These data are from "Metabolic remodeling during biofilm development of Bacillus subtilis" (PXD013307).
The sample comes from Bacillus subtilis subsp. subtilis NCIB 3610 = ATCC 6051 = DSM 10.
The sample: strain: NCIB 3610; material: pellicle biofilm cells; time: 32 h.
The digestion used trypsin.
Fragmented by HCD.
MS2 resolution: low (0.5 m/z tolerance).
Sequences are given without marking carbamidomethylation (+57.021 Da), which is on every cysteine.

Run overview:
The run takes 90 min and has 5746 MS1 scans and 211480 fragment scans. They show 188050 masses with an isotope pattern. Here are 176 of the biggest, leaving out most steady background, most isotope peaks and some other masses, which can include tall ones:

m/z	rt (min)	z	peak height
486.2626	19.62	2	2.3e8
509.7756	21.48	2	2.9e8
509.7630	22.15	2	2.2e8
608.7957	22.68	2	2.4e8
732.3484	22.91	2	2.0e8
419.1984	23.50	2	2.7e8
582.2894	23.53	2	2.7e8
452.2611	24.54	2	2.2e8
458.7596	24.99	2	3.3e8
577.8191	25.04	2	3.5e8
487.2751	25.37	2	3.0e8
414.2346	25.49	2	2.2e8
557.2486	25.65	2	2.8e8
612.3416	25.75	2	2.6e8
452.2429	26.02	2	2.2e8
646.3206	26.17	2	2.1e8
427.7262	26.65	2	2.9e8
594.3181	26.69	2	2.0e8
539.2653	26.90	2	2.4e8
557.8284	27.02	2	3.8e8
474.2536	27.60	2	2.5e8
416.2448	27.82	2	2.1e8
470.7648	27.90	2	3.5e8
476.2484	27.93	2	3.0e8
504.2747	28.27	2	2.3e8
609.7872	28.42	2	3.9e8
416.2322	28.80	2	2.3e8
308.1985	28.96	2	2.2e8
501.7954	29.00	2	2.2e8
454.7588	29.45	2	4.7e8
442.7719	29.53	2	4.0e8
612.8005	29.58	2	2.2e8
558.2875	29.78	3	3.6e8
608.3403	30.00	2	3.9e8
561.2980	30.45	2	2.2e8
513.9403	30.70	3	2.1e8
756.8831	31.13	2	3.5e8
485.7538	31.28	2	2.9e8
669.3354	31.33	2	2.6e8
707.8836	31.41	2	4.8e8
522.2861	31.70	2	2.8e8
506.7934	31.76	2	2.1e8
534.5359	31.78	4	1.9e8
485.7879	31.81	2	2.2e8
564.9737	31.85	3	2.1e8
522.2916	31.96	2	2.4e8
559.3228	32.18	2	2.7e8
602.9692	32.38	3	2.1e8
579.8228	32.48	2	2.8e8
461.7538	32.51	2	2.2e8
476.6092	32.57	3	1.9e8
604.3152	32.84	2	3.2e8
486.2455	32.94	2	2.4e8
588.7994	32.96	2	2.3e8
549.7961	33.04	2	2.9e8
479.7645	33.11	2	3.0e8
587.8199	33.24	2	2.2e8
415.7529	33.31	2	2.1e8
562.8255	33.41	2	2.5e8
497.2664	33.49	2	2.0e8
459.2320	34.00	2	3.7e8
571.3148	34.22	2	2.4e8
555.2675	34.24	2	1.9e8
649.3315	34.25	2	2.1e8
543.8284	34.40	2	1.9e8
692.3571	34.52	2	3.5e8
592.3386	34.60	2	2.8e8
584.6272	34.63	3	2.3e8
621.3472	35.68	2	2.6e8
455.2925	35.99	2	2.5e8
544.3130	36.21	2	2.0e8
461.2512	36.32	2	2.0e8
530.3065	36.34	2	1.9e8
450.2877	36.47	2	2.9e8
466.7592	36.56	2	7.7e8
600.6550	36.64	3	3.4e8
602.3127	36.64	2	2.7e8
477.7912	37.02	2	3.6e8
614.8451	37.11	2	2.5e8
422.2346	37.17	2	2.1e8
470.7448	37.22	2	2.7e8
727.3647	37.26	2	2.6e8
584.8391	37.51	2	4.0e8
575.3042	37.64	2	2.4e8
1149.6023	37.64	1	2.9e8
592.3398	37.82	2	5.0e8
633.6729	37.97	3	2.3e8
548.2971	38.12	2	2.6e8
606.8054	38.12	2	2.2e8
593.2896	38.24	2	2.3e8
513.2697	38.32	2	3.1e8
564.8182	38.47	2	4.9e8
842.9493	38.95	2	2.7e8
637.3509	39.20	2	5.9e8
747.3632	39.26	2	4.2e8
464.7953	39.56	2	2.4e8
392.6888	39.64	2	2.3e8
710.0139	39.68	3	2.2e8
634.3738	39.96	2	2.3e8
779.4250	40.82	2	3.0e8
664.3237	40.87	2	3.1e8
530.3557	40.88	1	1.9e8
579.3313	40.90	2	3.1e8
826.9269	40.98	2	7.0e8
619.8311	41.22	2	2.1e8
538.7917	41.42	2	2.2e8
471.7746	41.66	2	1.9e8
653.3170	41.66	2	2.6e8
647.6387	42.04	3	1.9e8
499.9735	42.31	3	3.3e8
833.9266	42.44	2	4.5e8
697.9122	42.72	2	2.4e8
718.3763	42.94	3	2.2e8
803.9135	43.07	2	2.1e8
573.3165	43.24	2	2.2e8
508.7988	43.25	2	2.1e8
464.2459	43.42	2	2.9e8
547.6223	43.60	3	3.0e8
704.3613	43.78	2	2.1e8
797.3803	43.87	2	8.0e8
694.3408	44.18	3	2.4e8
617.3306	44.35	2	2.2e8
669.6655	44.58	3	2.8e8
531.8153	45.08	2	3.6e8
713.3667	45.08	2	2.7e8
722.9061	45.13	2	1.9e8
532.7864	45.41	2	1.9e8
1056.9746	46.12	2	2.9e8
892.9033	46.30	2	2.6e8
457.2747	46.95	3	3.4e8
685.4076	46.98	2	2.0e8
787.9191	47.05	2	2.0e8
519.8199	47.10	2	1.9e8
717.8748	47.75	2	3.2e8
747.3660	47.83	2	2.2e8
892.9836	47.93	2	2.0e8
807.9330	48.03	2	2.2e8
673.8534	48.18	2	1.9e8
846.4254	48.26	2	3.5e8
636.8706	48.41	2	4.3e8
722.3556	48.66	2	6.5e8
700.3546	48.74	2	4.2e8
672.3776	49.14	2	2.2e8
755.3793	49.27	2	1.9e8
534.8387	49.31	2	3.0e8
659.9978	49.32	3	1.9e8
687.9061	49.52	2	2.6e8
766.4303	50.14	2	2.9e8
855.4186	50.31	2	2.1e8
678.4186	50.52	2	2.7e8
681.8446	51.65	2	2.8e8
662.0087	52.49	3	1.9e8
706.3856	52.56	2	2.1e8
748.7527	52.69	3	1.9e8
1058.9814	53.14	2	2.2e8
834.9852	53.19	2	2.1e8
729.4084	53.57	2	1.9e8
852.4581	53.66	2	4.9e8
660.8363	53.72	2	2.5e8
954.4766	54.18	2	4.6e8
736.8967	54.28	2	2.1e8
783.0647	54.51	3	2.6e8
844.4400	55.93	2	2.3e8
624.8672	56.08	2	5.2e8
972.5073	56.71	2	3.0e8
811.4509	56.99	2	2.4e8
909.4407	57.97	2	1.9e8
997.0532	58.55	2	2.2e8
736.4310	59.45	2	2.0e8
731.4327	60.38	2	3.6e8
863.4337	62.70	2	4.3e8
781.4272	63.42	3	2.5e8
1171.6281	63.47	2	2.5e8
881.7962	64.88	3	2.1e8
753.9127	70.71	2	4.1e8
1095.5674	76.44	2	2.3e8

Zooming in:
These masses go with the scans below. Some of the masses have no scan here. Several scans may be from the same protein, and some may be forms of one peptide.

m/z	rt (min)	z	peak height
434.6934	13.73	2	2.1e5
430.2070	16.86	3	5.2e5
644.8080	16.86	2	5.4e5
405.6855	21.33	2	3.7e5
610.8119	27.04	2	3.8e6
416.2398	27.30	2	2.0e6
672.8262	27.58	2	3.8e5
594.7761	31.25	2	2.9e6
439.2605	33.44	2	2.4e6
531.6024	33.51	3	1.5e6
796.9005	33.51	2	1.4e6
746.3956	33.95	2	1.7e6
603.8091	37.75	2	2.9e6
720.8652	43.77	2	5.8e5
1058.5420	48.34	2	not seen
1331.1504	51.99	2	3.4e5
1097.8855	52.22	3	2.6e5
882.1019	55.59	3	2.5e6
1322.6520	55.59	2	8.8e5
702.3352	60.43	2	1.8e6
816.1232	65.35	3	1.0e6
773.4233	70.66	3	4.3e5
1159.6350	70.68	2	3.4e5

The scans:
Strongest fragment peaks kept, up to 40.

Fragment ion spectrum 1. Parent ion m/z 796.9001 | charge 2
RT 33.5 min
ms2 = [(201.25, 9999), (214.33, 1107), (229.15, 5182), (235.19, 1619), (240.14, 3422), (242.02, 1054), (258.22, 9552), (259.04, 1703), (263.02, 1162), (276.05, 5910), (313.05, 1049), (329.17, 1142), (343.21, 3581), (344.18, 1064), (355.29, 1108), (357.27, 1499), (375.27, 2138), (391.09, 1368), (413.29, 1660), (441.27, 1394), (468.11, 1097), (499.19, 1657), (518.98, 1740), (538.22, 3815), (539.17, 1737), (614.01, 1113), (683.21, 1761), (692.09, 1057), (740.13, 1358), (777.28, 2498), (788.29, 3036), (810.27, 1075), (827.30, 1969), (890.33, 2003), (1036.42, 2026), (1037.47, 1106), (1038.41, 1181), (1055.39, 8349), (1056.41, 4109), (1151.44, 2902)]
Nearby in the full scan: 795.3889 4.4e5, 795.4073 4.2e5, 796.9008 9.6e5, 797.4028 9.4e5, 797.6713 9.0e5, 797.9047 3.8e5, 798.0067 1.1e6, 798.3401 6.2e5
Potential peptides:
- DLNVDNRLDYVEK [99%]
From: Probable anti-sigma-M factor YhdL (yhdL, O07581)
Peak labels:
b9: 1055.39
y2: 276.05
b2: 229.15
b9 M+1: 1056.41
y4: 538.22
b3: 343.21
p-H2O²⁺: 788.29
y9: 1151.44
y3: 375.27
y8: 1036.42
b7: 827.30
y11²⁺: 683.21
y8²⁺: 518.98
b9-NH3: 1038.41
y8 M+1: 1037.47
b7-NH3: 810.27

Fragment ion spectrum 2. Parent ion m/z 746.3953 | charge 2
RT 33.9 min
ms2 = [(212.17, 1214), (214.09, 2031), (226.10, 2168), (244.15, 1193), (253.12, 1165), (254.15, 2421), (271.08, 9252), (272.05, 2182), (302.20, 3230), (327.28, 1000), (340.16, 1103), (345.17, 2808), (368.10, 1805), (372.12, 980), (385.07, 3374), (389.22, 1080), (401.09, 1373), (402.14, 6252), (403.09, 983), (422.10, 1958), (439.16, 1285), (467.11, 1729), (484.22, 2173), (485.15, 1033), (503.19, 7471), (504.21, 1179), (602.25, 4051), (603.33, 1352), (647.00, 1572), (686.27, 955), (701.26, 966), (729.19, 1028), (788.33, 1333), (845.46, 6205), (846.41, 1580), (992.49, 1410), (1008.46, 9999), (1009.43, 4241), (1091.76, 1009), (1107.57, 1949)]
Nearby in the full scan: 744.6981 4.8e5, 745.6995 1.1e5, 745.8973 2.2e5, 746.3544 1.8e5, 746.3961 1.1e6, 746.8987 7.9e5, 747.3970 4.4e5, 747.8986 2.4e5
Potential peptides:
- NGVNVYGSVVTGPTK [99%]
From: Probable anti-sigma-M factor YhdL (yhdL, O07581)
Peak labels:
y10: 1008.46
b3: 271.08
y5: 503.19
y4: 402.14
y9: 845.46
y10 M+1: 1009.43
y6: 602.25
b4: 385.07
y3: 345.17
b3-NH3: 254.15
b5: 484.22
y11: 1107.57
b4-NH3: 368.10
b5-NH3: 467.11
y9 M+1: 846.41
y6 M+1: 603.33
y8: 788.33
y5 M+1: 504.21
b3-H2O: 253.12
y4 M+1: 403.09
y7: 701.26
b7-H2O: 686.27

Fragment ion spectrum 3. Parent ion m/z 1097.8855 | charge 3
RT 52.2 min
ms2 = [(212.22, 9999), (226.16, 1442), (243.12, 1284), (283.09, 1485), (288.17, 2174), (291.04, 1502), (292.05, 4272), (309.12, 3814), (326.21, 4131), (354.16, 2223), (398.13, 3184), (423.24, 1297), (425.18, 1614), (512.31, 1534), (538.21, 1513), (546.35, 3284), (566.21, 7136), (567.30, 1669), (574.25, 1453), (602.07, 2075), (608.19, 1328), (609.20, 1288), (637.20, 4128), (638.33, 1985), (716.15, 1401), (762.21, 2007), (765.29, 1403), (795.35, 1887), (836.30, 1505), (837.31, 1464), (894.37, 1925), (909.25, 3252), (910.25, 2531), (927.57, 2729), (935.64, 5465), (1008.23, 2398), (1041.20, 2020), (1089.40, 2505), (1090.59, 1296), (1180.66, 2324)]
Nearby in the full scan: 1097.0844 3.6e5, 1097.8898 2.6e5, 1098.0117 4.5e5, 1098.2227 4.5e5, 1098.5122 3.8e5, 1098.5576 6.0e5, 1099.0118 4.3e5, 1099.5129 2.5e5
Potential peptides:
- AVSPQQAIVIADQNNASIQYDQTAQAPFFR [60%]
- something else [40%]
From: Cortical fragment-lytic enzyme (sleL, P37531), if the peptide is right
Peak labels:
y4: 566.21
y5: 637.20
b8²⁺: 398.13
y10: 1180.66
y5 M+1: 638.33
b9: 894.37
b8: 795.35
y4 M+1: 567.30
y7: 836.30
y6: 765.29

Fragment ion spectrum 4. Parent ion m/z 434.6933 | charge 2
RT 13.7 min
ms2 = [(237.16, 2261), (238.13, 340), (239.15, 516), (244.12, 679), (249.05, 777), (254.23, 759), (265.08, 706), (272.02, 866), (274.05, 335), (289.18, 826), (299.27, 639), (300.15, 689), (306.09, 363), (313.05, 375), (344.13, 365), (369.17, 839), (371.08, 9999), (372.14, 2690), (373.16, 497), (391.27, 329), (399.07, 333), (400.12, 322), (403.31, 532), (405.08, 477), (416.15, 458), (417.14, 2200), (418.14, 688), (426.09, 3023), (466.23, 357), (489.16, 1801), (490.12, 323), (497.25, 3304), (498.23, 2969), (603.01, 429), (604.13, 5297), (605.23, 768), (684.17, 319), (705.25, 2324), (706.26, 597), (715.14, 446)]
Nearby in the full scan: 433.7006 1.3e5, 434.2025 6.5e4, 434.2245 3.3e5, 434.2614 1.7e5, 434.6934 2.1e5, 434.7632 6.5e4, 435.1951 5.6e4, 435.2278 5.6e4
Potential peptides:
- YTDAENR [99%]
From: Cortical fragment-lytic enzyme (sleL, P37531)
Peak labels:
y5: 604.13
p-H2O²⁺: 426.09
y6: 705.25
a2: 237.16
y4: 489.16
y2-NH3: 272.02
y2: 289.18
y5 M+1: 605.23
b2: 265.08
y3: 418.14
y6 M+1: 706.26
y4 M+1: 490.12

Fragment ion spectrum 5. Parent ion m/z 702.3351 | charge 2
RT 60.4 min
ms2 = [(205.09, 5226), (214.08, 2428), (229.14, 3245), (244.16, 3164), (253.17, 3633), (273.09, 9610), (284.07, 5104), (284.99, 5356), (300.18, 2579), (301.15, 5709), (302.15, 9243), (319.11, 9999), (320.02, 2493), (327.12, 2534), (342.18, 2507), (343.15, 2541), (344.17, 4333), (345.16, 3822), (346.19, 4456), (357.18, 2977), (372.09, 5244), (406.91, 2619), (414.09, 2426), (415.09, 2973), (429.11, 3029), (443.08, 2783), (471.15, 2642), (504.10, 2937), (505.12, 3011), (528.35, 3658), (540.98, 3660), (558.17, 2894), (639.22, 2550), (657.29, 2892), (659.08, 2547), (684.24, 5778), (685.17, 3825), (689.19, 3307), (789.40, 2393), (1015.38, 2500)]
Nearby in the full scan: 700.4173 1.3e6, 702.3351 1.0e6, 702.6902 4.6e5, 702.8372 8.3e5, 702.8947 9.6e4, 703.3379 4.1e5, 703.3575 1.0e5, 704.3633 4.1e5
Potential peptides:
- SANVGEVELWNW [99%]
From: Probable anti-sigma-M factor YhdL (yhdL, O07581)
Peak labels:
y2: 319.11
b3: 273.09
b4: 372.09
y1: 205.09
a4: 344.17
b5: 429.11
y3: 505.12
b6: 558.17
b7: 657.29
b7-H2O: 639.22
y8-NH3: 1015.38

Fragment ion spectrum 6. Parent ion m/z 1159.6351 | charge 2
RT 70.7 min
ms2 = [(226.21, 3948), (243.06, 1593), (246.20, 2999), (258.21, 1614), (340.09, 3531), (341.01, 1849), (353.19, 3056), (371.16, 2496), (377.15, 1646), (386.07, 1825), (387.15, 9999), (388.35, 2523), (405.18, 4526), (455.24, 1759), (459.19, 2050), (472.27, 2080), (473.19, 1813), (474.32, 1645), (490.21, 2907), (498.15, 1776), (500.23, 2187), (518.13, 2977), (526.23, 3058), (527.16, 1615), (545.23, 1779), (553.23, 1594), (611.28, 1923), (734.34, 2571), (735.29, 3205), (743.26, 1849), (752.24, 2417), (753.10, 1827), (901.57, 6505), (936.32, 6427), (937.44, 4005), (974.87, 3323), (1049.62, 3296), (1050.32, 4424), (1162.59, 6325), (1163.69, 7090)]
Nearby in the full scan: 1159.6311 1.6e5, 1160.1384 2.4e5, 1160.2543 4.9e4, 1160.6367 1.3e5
Potential peptides:
- LGLSFPQNWLLLSDQFNVVK [90%]
From: Cortical fragment-lytic enzyme (sleL, P37531)
Peak labels:
y8: 936.32
y10: 1162.59
y8 M+1: 937.44
y16²⁺: 974.87
y9: 1049.62
b4-H2O: 353.19
y2: 246.20
b5: 518.13
a5: 490.21
y6: 734.34
b4: 371.16
b5-H2O: 500.23
y4: 459.19
b7: 743.26

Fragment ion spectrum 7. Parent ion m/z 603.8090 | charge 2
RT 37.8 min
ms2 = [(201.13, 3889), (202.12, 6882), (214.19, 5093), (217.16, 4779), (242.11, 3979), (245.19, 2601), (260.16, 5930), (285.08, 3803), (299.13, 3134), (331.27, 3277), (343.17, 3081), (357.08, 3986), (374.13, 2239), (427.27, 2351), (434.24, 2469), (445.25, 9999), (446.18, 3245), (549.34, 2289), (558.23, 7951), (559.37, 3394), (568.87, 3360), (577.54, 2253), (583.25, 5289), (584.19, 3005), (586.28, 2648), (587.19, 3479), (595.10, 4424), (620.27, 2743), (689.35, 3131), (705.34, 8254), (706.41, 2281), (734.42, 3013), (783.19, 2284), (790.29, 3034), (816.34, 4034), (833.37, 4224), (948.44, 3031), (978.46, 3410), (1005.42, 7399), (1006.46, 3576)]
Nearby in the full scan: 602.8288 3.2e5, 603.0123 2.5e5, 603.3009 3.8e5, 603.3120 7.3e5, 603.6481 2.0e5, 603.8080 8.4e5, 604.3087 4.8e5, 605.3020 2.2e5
Potential peptides:
- SNGDQFINALK [99%]
From: Probable anti-sigma-M factor YhdL (yhdL, O07581)
Peak labels:
y4: 445.25
y6: 705.34
y5: 558.23
y9: 1005.42
b2: 202.12
y2: 260.16
p-H2O²⁺: 595.10
y7: 833.37
b4-NH3: 357.08
y2-H2O or b3-NH3: 242.11
y9 M+1: 1006.46
y5 M+1: 559.37
y3: 331.27
y4 M+1: 446.18
y8: 948.44
y4-H2O: 427.27
y6 M+1: 706.41
b4: 374.13

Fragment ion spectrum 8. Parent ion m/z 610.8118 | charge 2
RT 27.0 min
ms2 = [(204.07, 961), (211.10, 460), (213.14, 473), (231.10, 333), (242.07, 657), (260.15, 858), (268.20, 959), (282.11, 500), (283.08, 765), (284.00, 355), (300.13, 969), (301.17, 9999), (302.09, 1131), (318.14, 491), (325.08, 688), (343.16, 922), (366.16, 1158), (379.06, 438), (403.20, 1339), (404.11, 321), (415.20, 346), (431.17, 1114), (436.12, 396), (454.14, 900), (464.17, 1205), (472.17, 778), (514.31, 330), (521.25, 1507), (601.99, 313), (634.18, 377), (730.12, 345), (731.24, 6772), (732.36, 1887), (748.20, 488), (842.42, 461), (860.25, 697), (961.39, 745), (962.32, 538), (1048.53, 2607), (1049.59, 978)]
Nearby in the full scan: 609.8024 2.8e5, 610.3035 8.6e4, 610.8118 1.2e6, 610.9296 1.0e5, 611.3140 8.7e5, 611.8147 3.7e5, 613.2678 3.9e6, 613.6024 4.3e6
Potential peptides:
- TASTEPLGYPGK [99%]
From: Probable anti-sigma-M factor YhdL (yhdL, O07581)
Peak labels:
y3: 301.17
y7: 731.24
y10: 1048.53
y7 M+1: 732.36
y5: 521.25
y4: 464.17
y7²⁺: 366.16
y8²⁺: 431.17
y10 M+1: 1049.59
y2: 204.07
b4-H2O: 343.16
b3: 260.15
b5-H2O: 472.17
y3-H2O: 283.08
y9: 961.39
y8: 860.25
b3-H2O: 242.07
y9 M+1: 962.32
y8-H2O: 842.42
y6: 634.18
p-H2O²⁺: 601.99

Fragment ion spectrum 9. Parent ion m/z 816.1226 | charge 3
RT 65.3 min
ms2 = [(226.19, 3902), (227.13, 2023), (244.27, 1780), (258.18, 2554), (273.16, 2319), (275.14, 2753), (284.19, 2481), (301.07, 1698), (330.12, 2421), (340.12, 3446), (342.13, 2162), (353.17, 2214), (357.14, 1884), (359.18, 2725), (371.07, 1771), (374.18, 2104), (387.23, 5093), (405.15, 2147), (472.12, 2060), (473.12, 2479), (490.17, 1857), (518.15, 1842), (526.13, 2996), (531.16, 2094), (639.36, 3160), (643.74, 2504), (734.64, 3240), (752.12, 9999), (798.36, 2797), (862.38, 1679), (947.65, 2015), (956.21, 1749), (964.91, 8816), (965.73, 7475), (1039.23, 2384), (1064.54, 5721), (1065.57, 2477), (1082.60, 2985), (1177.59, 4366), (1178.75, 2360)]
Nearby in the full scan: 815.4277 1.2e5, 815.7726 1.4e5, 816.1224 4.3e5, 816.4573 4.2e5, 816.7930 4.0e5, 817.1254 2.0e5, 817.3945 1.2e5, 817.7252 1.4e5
Relative to scan 6, this peptide measures about 128.09 Da heavier. The peaks in common include that scan's b4 and b5. Shifted by that mass: that scan's y2 to 374.18 (y3 here), y6 to 862.38 (y7 here), y8 to 1064.54 (y9 here), y9 to 1177.59 (y10 here).
Potential peptides:
- LGLSFPQNWLLLSDQFNVVKK [99%]
From: Cortical fragment-lytic enzyme (sleL, P37531)
Peak labels:
y16²⁺: 964.91
y9: 1064.54
y10: 1177.59
y2: 275.14
y2-NH3: 258.18
y16³⁺: 643.74
b3: 284.19
y9 M+1: 1065.57
y10 M+1: 1178.75
b4-H2O: 353.17
y3: 374.18
y3-NH3: 357.14
b5: 518.15
b4: 371.07
y16-H2O²⁺: 956.21
y7: 862.38

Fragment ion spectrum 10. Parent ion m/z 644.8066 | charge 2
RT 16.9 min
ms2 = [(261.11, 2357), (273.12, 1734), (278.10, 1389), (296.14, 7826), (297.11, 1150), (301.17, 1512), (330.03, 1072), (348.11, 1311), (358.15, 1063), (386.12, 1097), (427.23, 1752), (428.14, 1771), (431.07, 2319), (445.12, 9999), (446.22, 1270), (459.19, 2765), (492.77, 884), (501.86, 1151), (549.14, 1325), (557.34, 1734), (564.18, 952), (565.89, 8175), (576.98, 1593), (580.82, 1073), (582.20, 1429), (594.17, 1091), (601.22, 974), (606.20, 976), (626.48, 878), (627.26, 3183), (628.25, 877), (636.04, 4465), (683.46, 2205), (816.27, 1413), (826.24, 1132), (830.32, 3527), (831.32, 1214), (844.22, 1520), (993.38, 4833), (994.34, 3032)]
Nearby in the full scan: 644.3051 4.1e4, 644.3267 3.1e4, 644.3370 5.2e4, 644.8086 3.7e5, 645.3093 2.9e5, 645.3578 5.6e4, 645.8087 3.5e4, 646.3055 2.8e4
Potential peptides:
- TGHYFTHPSNK [99%]
From: Probable anti-sigma-M factor YhdL (yhdL, O07581)
Peak labels:
y4: 445.12
y9²⁺: 565.89
b3: 296.14
y8: 993.38
p-H2O²⁺: 636.04
y7: 830.32
y8 M+1: 994.34
b4: 459.19
y2: 261.11
a4: 431.07
y4-NH3: 428.14
b7: 844.22
y5: 582.20
a7: 816.27
b3-H2O: 278.10
y3: 348.11
y4 M+1: 446.22
y7 M+1: 831.32
b7-H2O: 826.24
y10²⁺: 594.17
b5: 606.20
y5-H2O: 564.18

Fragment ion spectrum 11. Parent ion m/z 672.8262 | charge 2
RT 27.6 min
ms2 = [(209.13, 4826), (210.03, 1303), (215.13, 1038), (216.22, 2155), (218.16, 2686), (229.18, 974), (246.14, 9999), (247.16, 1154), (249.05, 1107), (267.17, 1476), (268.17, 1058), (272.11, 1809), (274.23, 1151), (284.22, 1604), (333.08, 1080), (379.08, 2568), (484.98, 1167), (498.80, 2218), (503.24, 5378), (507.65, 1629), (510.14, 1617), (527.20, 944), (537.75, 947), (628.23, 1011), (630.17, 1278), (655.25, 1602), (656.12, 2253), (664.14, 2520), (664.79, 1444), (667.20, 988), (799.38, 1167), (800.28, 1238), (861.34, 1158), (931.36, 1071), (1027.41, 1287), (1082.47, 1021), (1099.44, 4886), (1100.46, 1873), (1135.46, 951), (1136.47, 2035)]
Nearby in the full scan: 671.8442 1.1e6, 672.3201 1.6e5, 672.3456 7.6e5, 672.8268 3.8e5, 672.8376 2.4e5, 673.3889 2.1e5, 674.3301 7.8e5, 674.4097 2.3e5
Potential peptides:
- RHEVWFEDAR [60%]
- something else [40%]
From: Cortical fragment-lytic enzyme (sleL, P37531), if the peptide is right
Peak labels:
y2: 246.14
b8: 1099.44
p-H2O²⁺: 664.14
b8 M+1: 1100.46
b8-NH3: 1082.47
y2-NH3: 229.18

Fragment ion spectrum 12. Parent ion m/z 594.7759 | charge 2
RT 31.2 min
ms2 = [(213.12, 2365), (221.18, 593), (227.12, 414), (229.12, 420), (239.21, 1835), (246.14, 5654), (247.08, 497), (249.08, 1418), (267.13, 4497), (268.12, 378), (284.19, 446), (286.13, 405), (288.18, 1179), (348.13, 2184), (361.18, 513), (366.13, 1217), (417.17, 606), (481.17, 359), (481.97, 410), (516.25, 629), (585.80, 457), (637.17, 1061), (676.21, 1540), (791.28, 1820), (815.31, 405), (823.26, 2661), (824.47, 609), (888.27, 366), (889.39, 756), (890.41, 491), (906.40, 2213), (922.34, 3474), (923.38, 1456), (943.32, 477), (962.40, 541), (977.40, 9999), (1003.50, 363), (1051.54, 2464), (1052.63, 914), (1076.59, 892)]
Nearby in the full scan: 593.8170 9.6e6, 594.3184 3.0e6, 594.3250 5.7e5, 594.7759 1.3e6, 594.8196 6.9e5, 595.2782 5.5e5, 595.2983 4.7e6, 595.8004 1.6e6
Potential peptides:
- HEVWFEDAR [99%]
From: Cortical fragment-lytic enzyme (sleL, P37531)
Peak labels:
y2: 246.14
b2: 267.13
y7: 922.34
y6: 823.26
y8: 1051.54
b3-H2O: 348.13
a2: 239.21
y7 M+1: 923.38
b2-H2O: 249.08
b3: 366.13
y5: 637.17
y8 M+1: 1052.63
y3: 361.18
b7: 943.32
p-H2O²⁺: 585.80
y2-NH3: 229.12

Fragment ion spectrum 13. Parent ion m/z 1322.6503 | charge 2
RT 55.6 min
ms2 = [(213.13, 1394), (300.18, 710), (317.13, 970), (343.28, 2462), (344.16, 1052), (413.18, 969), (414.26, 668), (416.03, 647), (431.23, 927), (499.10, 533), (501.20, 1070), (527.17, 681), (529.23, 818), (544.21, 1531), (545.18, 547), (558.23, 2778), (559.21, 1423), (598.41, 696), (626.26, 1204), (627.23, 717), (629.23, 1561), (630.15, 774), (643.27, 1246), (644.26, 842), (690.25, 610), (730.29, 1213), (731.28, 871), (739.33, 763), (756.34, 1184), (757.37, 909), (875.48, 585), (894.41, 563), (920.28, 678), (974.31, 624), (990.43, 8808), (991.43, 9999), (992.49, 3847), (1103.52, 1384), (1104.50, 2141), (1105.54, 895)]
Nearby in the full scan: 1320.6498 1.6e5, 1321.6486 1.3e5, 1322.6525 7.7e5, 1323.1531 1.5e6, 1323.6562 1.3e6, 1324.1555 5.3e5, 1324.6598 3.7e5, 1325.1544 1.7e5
Potential peptides:
- IVMGQNLYGYDWTLPYTAGGTPAR [99%]
From: Cortical fragment-lytic enzyme (sleL, P37531)
Peak labels:
y10: 990.43
y6: 558.23
y3: 343.28
y7: 629.23
b2: 213.13
y11: 1103.52
b6: 643.27
y8: 730.29
b6-NH3: 626.26
b7: 756.34
y5: 501.20
b3: 344.16
b5: 529.23
y7 M+1: 630.15
b7-NH3: 739.33
y9-H2O: 875.48

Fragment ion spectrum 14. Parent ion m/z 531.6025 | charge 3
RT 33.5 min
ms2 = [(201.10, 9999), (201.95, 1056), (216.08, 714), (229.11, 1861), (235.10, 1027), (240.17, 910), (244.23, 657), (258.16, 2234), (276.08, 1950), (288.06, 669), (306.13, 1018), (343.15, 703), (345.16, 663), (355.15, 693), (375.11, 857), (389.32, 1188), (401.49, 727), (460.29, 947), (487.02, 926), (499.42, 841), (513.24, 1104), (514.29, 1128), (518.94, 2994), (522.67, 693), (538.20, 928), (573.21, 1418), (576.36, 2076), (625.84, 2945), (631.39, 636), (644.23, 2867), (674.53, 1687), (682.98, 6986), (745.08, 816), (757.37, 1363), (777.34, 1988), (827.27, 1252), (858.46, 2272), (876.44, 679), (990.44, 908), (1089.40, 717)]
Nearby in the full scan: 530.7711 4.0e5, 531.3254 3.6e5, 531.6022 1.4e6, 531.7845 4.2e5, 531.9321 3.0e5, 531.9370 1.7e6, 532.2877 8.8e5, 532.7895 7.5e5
The same neutral mass as scan 1, in a different charge state and at about the same time. The peaks in common include scan 1's b2, b3, b7, y2, y3, y4, y8²⁺ and y11²⁺.
Potential peptides:
- DLNVDNRLDYVEK [99%]
From: Probable anti-sigma-M factor YhdL (yhdL, O07581)
Peak labels:
a2: 201.10
y11²⁺: 682.98
y8²⁺: 518.94
y10²⁺: 625.84
y2-H2O: 258.16
y9²⁺: 576.36
y2: 276.08
b2: 229.11
b7: 827.27
y4: 538.20
y3: 375.11
b3: 343.15

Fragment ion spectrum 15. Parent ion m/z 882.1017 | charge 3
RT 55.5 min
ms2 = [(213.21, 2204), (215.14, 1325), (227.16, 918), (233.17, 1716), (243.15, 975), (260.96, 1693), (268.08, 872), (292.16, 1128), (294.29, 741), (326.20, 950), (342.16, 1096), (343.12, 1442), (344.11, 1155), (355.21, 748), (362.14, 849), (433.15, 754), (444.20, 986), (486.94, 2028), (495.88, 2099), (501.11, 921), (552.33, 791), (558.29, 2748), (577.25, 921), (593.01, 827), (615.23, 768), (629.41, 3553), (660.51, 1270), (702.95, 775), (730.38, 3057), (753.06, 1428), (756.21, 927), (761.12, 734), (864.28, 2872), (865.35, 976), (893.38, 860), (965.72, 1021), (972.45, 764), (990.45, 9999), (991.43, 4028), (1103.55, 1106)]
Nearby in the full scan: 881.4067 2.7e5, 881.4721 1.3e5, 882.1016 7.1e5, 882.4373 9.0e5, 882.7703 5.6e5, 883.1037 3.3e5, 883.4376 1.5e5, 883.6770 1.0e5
The same neutral mass as scan 13, in a different charge state and at about the same time. Recurring here: scan 13's b2, y3, y5, y6, y7, y8, y10 and y11.
Potential peptides:
- IVMGQNLYGYDWTLPYTAGGTPAR [99%]
From: Cortical fragment-lytic enzyme (sleL, P37531)
Peak labels:
y10: 990.45
y10 M+1: 991.43
y7: 629.41
y8: 730.38
y6: 558.29
b2: 213.21
y10²⁺: 495.88
y3: 343.12
y11: 1103.55
y4: 444.20
b3-H2O or y3-NH3: 326.20
y5: 501.11
y9: 893.38
y11²⁺: 552.33
a6: 615.23
y10-H2O: 972.45

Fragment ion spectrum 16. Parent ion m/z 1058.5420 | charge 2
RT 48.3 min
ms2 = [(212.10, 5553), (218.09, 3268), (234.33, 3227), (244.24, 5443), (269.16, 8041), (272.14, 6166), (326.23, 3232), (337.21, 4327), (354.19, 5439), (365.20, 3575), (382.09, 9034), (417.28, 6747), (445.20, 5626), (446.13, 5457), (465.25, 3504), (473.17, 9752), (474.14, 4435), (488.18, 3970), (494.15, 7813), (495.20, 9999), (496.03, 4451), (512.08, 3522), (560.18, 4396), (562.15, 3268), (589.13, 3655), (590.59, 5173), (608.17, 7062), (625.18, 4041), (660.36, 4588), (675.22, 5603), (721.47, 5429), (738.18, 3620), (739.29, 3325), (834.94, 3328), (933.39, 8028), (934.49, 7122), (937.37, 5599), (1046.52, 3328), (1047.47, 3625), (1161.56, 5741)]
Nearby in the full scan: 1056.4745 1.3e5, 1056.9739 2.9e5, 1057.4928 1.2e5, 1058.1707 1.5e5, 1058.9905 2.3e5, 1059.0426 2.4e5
Potential peptides:
- ENPNGLIFANLGSEATAAQAK [99%]
From: Isopentenyl-diphosphate delta-isomerase (fni, P50740)
Peak labels:
b5-NH3: 495.20
y10: 933.39
b5-H2O: 494.15
y4: 417.28
b2: 244.24
y7: 660.36
b5-NH3 M+1: 496.03
b6: 625.18
y5: 488.18
y6: 589.13
b5: 512.08
y11: 1046.52
y2: 218.09

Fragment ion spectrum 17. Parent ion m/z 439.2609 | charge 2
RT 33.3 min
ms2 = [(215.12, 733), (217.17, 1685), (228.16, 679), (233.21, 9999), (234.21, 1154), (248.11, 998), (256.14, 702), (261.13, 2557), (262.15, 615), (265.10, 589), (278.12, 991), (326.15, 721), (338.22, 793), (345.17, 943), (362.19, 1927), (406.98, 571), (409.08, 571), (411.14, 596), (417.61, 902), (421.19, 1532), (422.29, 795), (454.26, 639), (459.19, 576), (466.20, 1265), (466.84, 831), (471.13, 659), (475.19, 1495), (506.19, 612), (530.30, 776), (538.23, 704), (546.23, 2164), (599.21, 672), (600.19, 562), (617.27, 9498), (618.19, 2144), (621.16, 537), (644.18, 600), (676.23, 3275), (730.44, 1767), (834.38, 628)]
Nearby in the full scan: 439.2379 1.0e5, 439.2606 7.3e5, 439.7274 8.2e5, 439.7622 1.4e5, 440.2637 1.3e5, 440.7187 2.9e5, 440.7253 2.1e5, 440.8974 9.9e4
Potential peptides:
- FLAALNTK [99%]
From: Probable anti-sigma-M factor YhdL (yhdL, O07581)
Peak labels:
a2: 233.21
y6: 617.27
b2: 261.13
y5: 546.23
y6 M+1: 618.19
y3: 362.19
y7: 730.44
y4: 475.19
y2: 248.11
y3-NH3: 345.17
y6-H2O: 599.21

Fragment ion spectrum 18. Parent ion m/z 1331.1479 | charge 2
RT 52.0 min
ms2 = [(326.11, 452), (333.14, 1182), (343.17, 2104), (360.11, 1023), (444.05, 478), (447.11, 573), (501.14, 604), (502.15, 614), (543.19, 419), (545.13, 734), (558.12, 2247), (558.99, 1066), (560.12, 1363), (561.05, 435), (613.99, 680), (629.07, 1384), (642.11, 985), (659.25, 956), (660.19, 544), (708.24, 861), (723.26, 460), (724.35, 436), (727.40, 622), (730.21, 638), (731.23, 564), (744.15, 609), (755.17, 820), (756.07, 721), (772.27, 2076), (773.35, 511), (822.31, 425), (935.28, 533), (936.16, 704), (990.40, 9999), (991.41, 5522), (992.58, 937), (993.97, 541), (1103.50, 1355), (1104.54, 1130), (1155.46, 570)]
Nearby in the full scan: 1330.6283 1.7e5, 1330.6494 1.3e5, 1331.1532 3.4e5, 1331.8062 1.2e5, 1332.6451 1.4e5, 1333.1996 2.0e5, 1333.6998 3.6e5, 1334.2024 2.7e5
Potential peptides:
- IVM[Oxidation]GQNLYGYDWTLPYTAGGTPAR at M+1 [99%]
From: Cortical fragment-lytic enzyme (sleL, P37531)
Peak labels:
y10: 990.40
y10 M+1: 991.41
y6: 558.12
y3: 343.17
b7: 772.27
y7: 629.07
y11: 1103.50
y11 M+1: 1104.54
y6 M+1: 558.99
b3: 360.11
b6-NH3: 642.11
b6: 659.25
b7-NH3: 755.17
b5: 545.13
y8: 730.21
y5: 501.14
b10: 1155.46
b6 M+1: 660.19
b8: 935.28
b7 M+1: 773.35
y4: 444.05
y3-NH3: 326.11

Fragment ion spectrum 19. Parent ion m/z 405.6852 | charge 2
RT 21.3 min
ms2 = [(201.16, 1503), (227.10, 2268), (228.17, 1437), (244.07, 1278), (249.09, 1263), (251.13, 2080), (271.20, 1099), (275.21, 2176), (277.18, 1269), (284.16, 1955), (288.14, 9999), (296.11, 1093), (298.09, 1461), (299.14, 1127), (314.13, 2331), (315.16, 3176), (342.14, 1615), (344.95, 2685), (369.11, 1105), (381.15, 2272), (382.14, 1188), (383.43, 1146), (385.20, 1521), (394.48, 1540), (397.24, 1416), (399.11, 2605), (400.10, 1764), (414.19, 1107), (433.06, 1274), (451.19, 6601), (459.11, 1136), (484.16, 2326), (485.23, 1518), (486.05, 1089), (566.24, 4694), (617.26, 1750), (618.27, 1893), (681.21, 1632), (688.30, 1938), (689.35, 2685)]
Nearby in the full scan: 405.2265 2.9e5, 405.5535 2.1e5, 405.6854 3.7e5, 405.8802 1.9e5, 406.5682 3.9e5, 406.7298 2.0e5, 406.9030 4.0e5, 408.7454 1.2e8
Potential peptides: no peptide assigned

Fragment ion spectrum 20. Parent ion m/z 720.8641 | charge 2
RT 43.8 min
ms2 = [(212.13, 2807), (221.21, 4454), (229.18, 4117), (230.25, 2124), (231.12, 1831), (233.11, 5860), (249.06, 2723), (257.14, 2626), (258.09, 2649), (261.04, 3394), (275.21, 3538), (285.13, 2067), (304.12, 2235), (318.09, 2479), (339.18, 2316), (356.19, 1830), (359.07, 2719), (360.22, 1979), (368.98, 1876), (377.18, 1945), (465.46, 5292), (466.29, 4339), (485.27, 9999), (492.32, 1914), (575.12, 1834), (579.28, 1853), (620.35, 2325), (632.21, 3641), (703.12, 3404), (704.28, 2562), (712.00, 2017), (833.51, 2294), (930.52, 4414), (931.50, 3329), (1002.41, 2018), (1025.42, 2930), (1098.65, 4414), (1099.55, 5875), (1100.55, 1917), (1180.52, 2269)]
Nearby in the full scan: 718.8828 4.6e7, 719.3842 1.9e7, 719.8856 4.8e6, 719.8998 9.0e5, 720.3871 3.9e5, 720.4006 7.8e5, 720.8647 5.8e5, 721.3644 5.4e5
Potential peptides:
- LFGM[Oxidation]NTEFPLQK [99%]
From: Probable anti-sigma-M factor YhdL (yhdL, O07581)
Peak labels:
y4: 485.27
a2: 233.11
y5: 632.21
y2: 275.21
b2: 261.04
a9: 1025.42
y2-NH3: 258.09
y2-H2O: 257.14
b3: 318.09
y10: 1180.52
p-H2O²⁺: 712.00
b5: 579.28

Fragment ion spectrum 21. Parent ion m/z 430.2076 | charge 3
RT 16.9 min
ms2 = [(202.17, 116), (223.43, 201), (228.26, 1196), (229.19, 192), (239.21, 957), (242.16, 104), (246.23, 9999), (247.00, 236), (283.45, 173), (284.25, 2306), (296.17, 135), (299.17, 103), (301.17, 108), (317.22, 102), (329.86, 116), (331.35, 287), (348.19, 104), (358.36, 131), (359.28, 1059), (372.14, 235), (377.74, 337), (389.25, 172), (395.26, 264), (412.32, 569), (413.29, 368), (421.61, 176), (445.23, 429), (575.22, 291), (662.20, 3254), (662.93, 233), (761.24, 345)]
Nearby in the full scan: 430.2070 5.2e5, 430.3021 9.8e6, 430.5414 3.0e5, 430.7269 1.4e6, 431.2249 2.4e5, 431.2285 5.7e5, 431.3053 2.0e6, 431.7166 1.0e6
Potential peptides:
- TGHYFTHPSNK [90%]
From: Probable anti-sigma-M factor YhdL (yhdL, O07581)
Peak labels:
y4: 445.23
y9³⁺: 377.74

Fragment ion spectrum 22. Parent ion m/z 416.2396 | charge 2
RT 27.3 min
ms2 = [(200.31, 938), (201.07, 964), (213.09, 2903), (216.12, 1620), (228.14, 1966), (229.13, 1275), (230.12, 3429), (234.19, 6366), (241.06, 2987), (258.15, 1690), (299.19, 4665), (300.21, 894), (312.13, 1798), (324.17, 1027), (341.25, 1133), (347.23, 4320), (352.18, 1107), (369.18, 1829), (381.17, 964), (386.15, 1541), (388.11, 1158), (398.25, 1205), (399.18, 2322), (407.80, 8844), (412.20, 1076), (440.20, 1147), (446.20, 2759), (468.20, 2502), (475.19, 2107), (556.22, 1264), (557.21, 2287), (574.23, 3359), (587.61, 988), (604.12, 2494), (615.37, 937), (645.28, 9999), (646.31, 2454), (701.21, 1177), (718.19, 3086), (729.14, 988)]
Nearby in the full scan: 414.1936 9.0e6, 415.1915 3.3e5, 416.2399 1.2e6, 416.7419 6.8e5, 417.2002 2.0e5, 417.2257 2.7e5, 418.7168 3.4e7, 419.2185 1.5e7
Potential peptides:
- WAQVISK [95%]
From: Probable anti-sigma-M factor YhdL (yhdL, O07581)
Peak labels:
y6: 645.28
y2: 234.19
y3: 347.23
a2: 230.12
y5: 574.23
y4: 446.20
b4-NH3: 468.20
y6 M+1: 646.31
b3-NH3: 369.18
b2: 258.15
y2-H2O: 216.12
b3: 386.15

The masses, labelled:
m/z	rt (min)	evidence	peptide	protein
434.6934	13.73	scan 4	YTDAENR	sleL
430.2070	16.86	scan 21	TGHYFTHPSNK	yhdL
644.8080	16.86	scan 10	TGHYFTHPSNK	yhdL
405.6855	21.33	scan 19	not assigned	-
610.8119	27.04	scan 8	TASTEPLGYPGK	yhdL
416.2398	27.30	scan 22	WAQVISK	yhdL
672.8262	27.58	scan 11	RHEVWFEDAR (uncertain)	sleL, if the peptide is right
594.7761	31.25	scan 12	HEVWFEDAR	sleL
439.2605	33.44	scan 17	FLAALNTK	yhdL
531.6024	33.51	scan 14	DLNVDNRLDYVEK	yhdL
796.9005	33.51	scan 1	DLNVDNRLDYVEK	yhdL
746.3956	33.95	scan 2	NGVNVYGSVVTGPTK	yhdL
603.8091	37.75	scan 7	SNGDQFINALK	yhdL
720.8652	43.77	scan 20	LFGM[Oxidation]NTEFPLQK	yhdL
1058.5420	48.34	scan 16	ENPNGLIFANLGSEATAAQAK	fni
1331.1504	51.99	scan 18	IVM[Oxidation]GQNLYGYDWTLPYTAGGTPAR at M+1	sleL
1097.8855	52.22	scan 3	AVSPQQAIVIADQNNASIQYDQTAQAPFFR (uncertain)	sleL, if the peptide is right
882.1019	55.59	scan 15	IVMGQNLYGYDWTLPYTAGGTPAR	sleL
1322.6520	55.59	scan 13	IVMGQNLYGYDWTLPYTAGGTPAR	sleL
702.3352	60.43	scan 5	SANVGEVELWNW	yhdL
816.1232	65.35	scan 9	LGLSFPQNWLLLSDQFNVVKK	sleL
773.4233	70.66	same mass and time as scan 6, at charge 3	LGLSFPQNWLLLSDQFNVVK	sleL
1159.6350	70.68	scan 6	LGLSFPQNWLLLSDQFNVVK	sleL

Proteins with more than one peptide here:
- Scans 1, 2, 5, 7, 8, 10, 14, 17, 20, 21 and 22: 9 peptides of Probable anti-sigma-M factor YhdL (yhdL, O07581). These scans cover residues 137-148, 184-194, 255-266, 270-277, 280-290, 298-304, 307-334 and 347-358 of its 358 residues.
- Scans 4, 6, 9, 12, 13, 15 and 18: 5 peptides of Cortical fragment-lytic enzyme (sleL, P37531). These scans cover residues 316-339, 370-376, 378-386 and 408-428 of its 431 residues. Scans 3 and 11 may belong here too.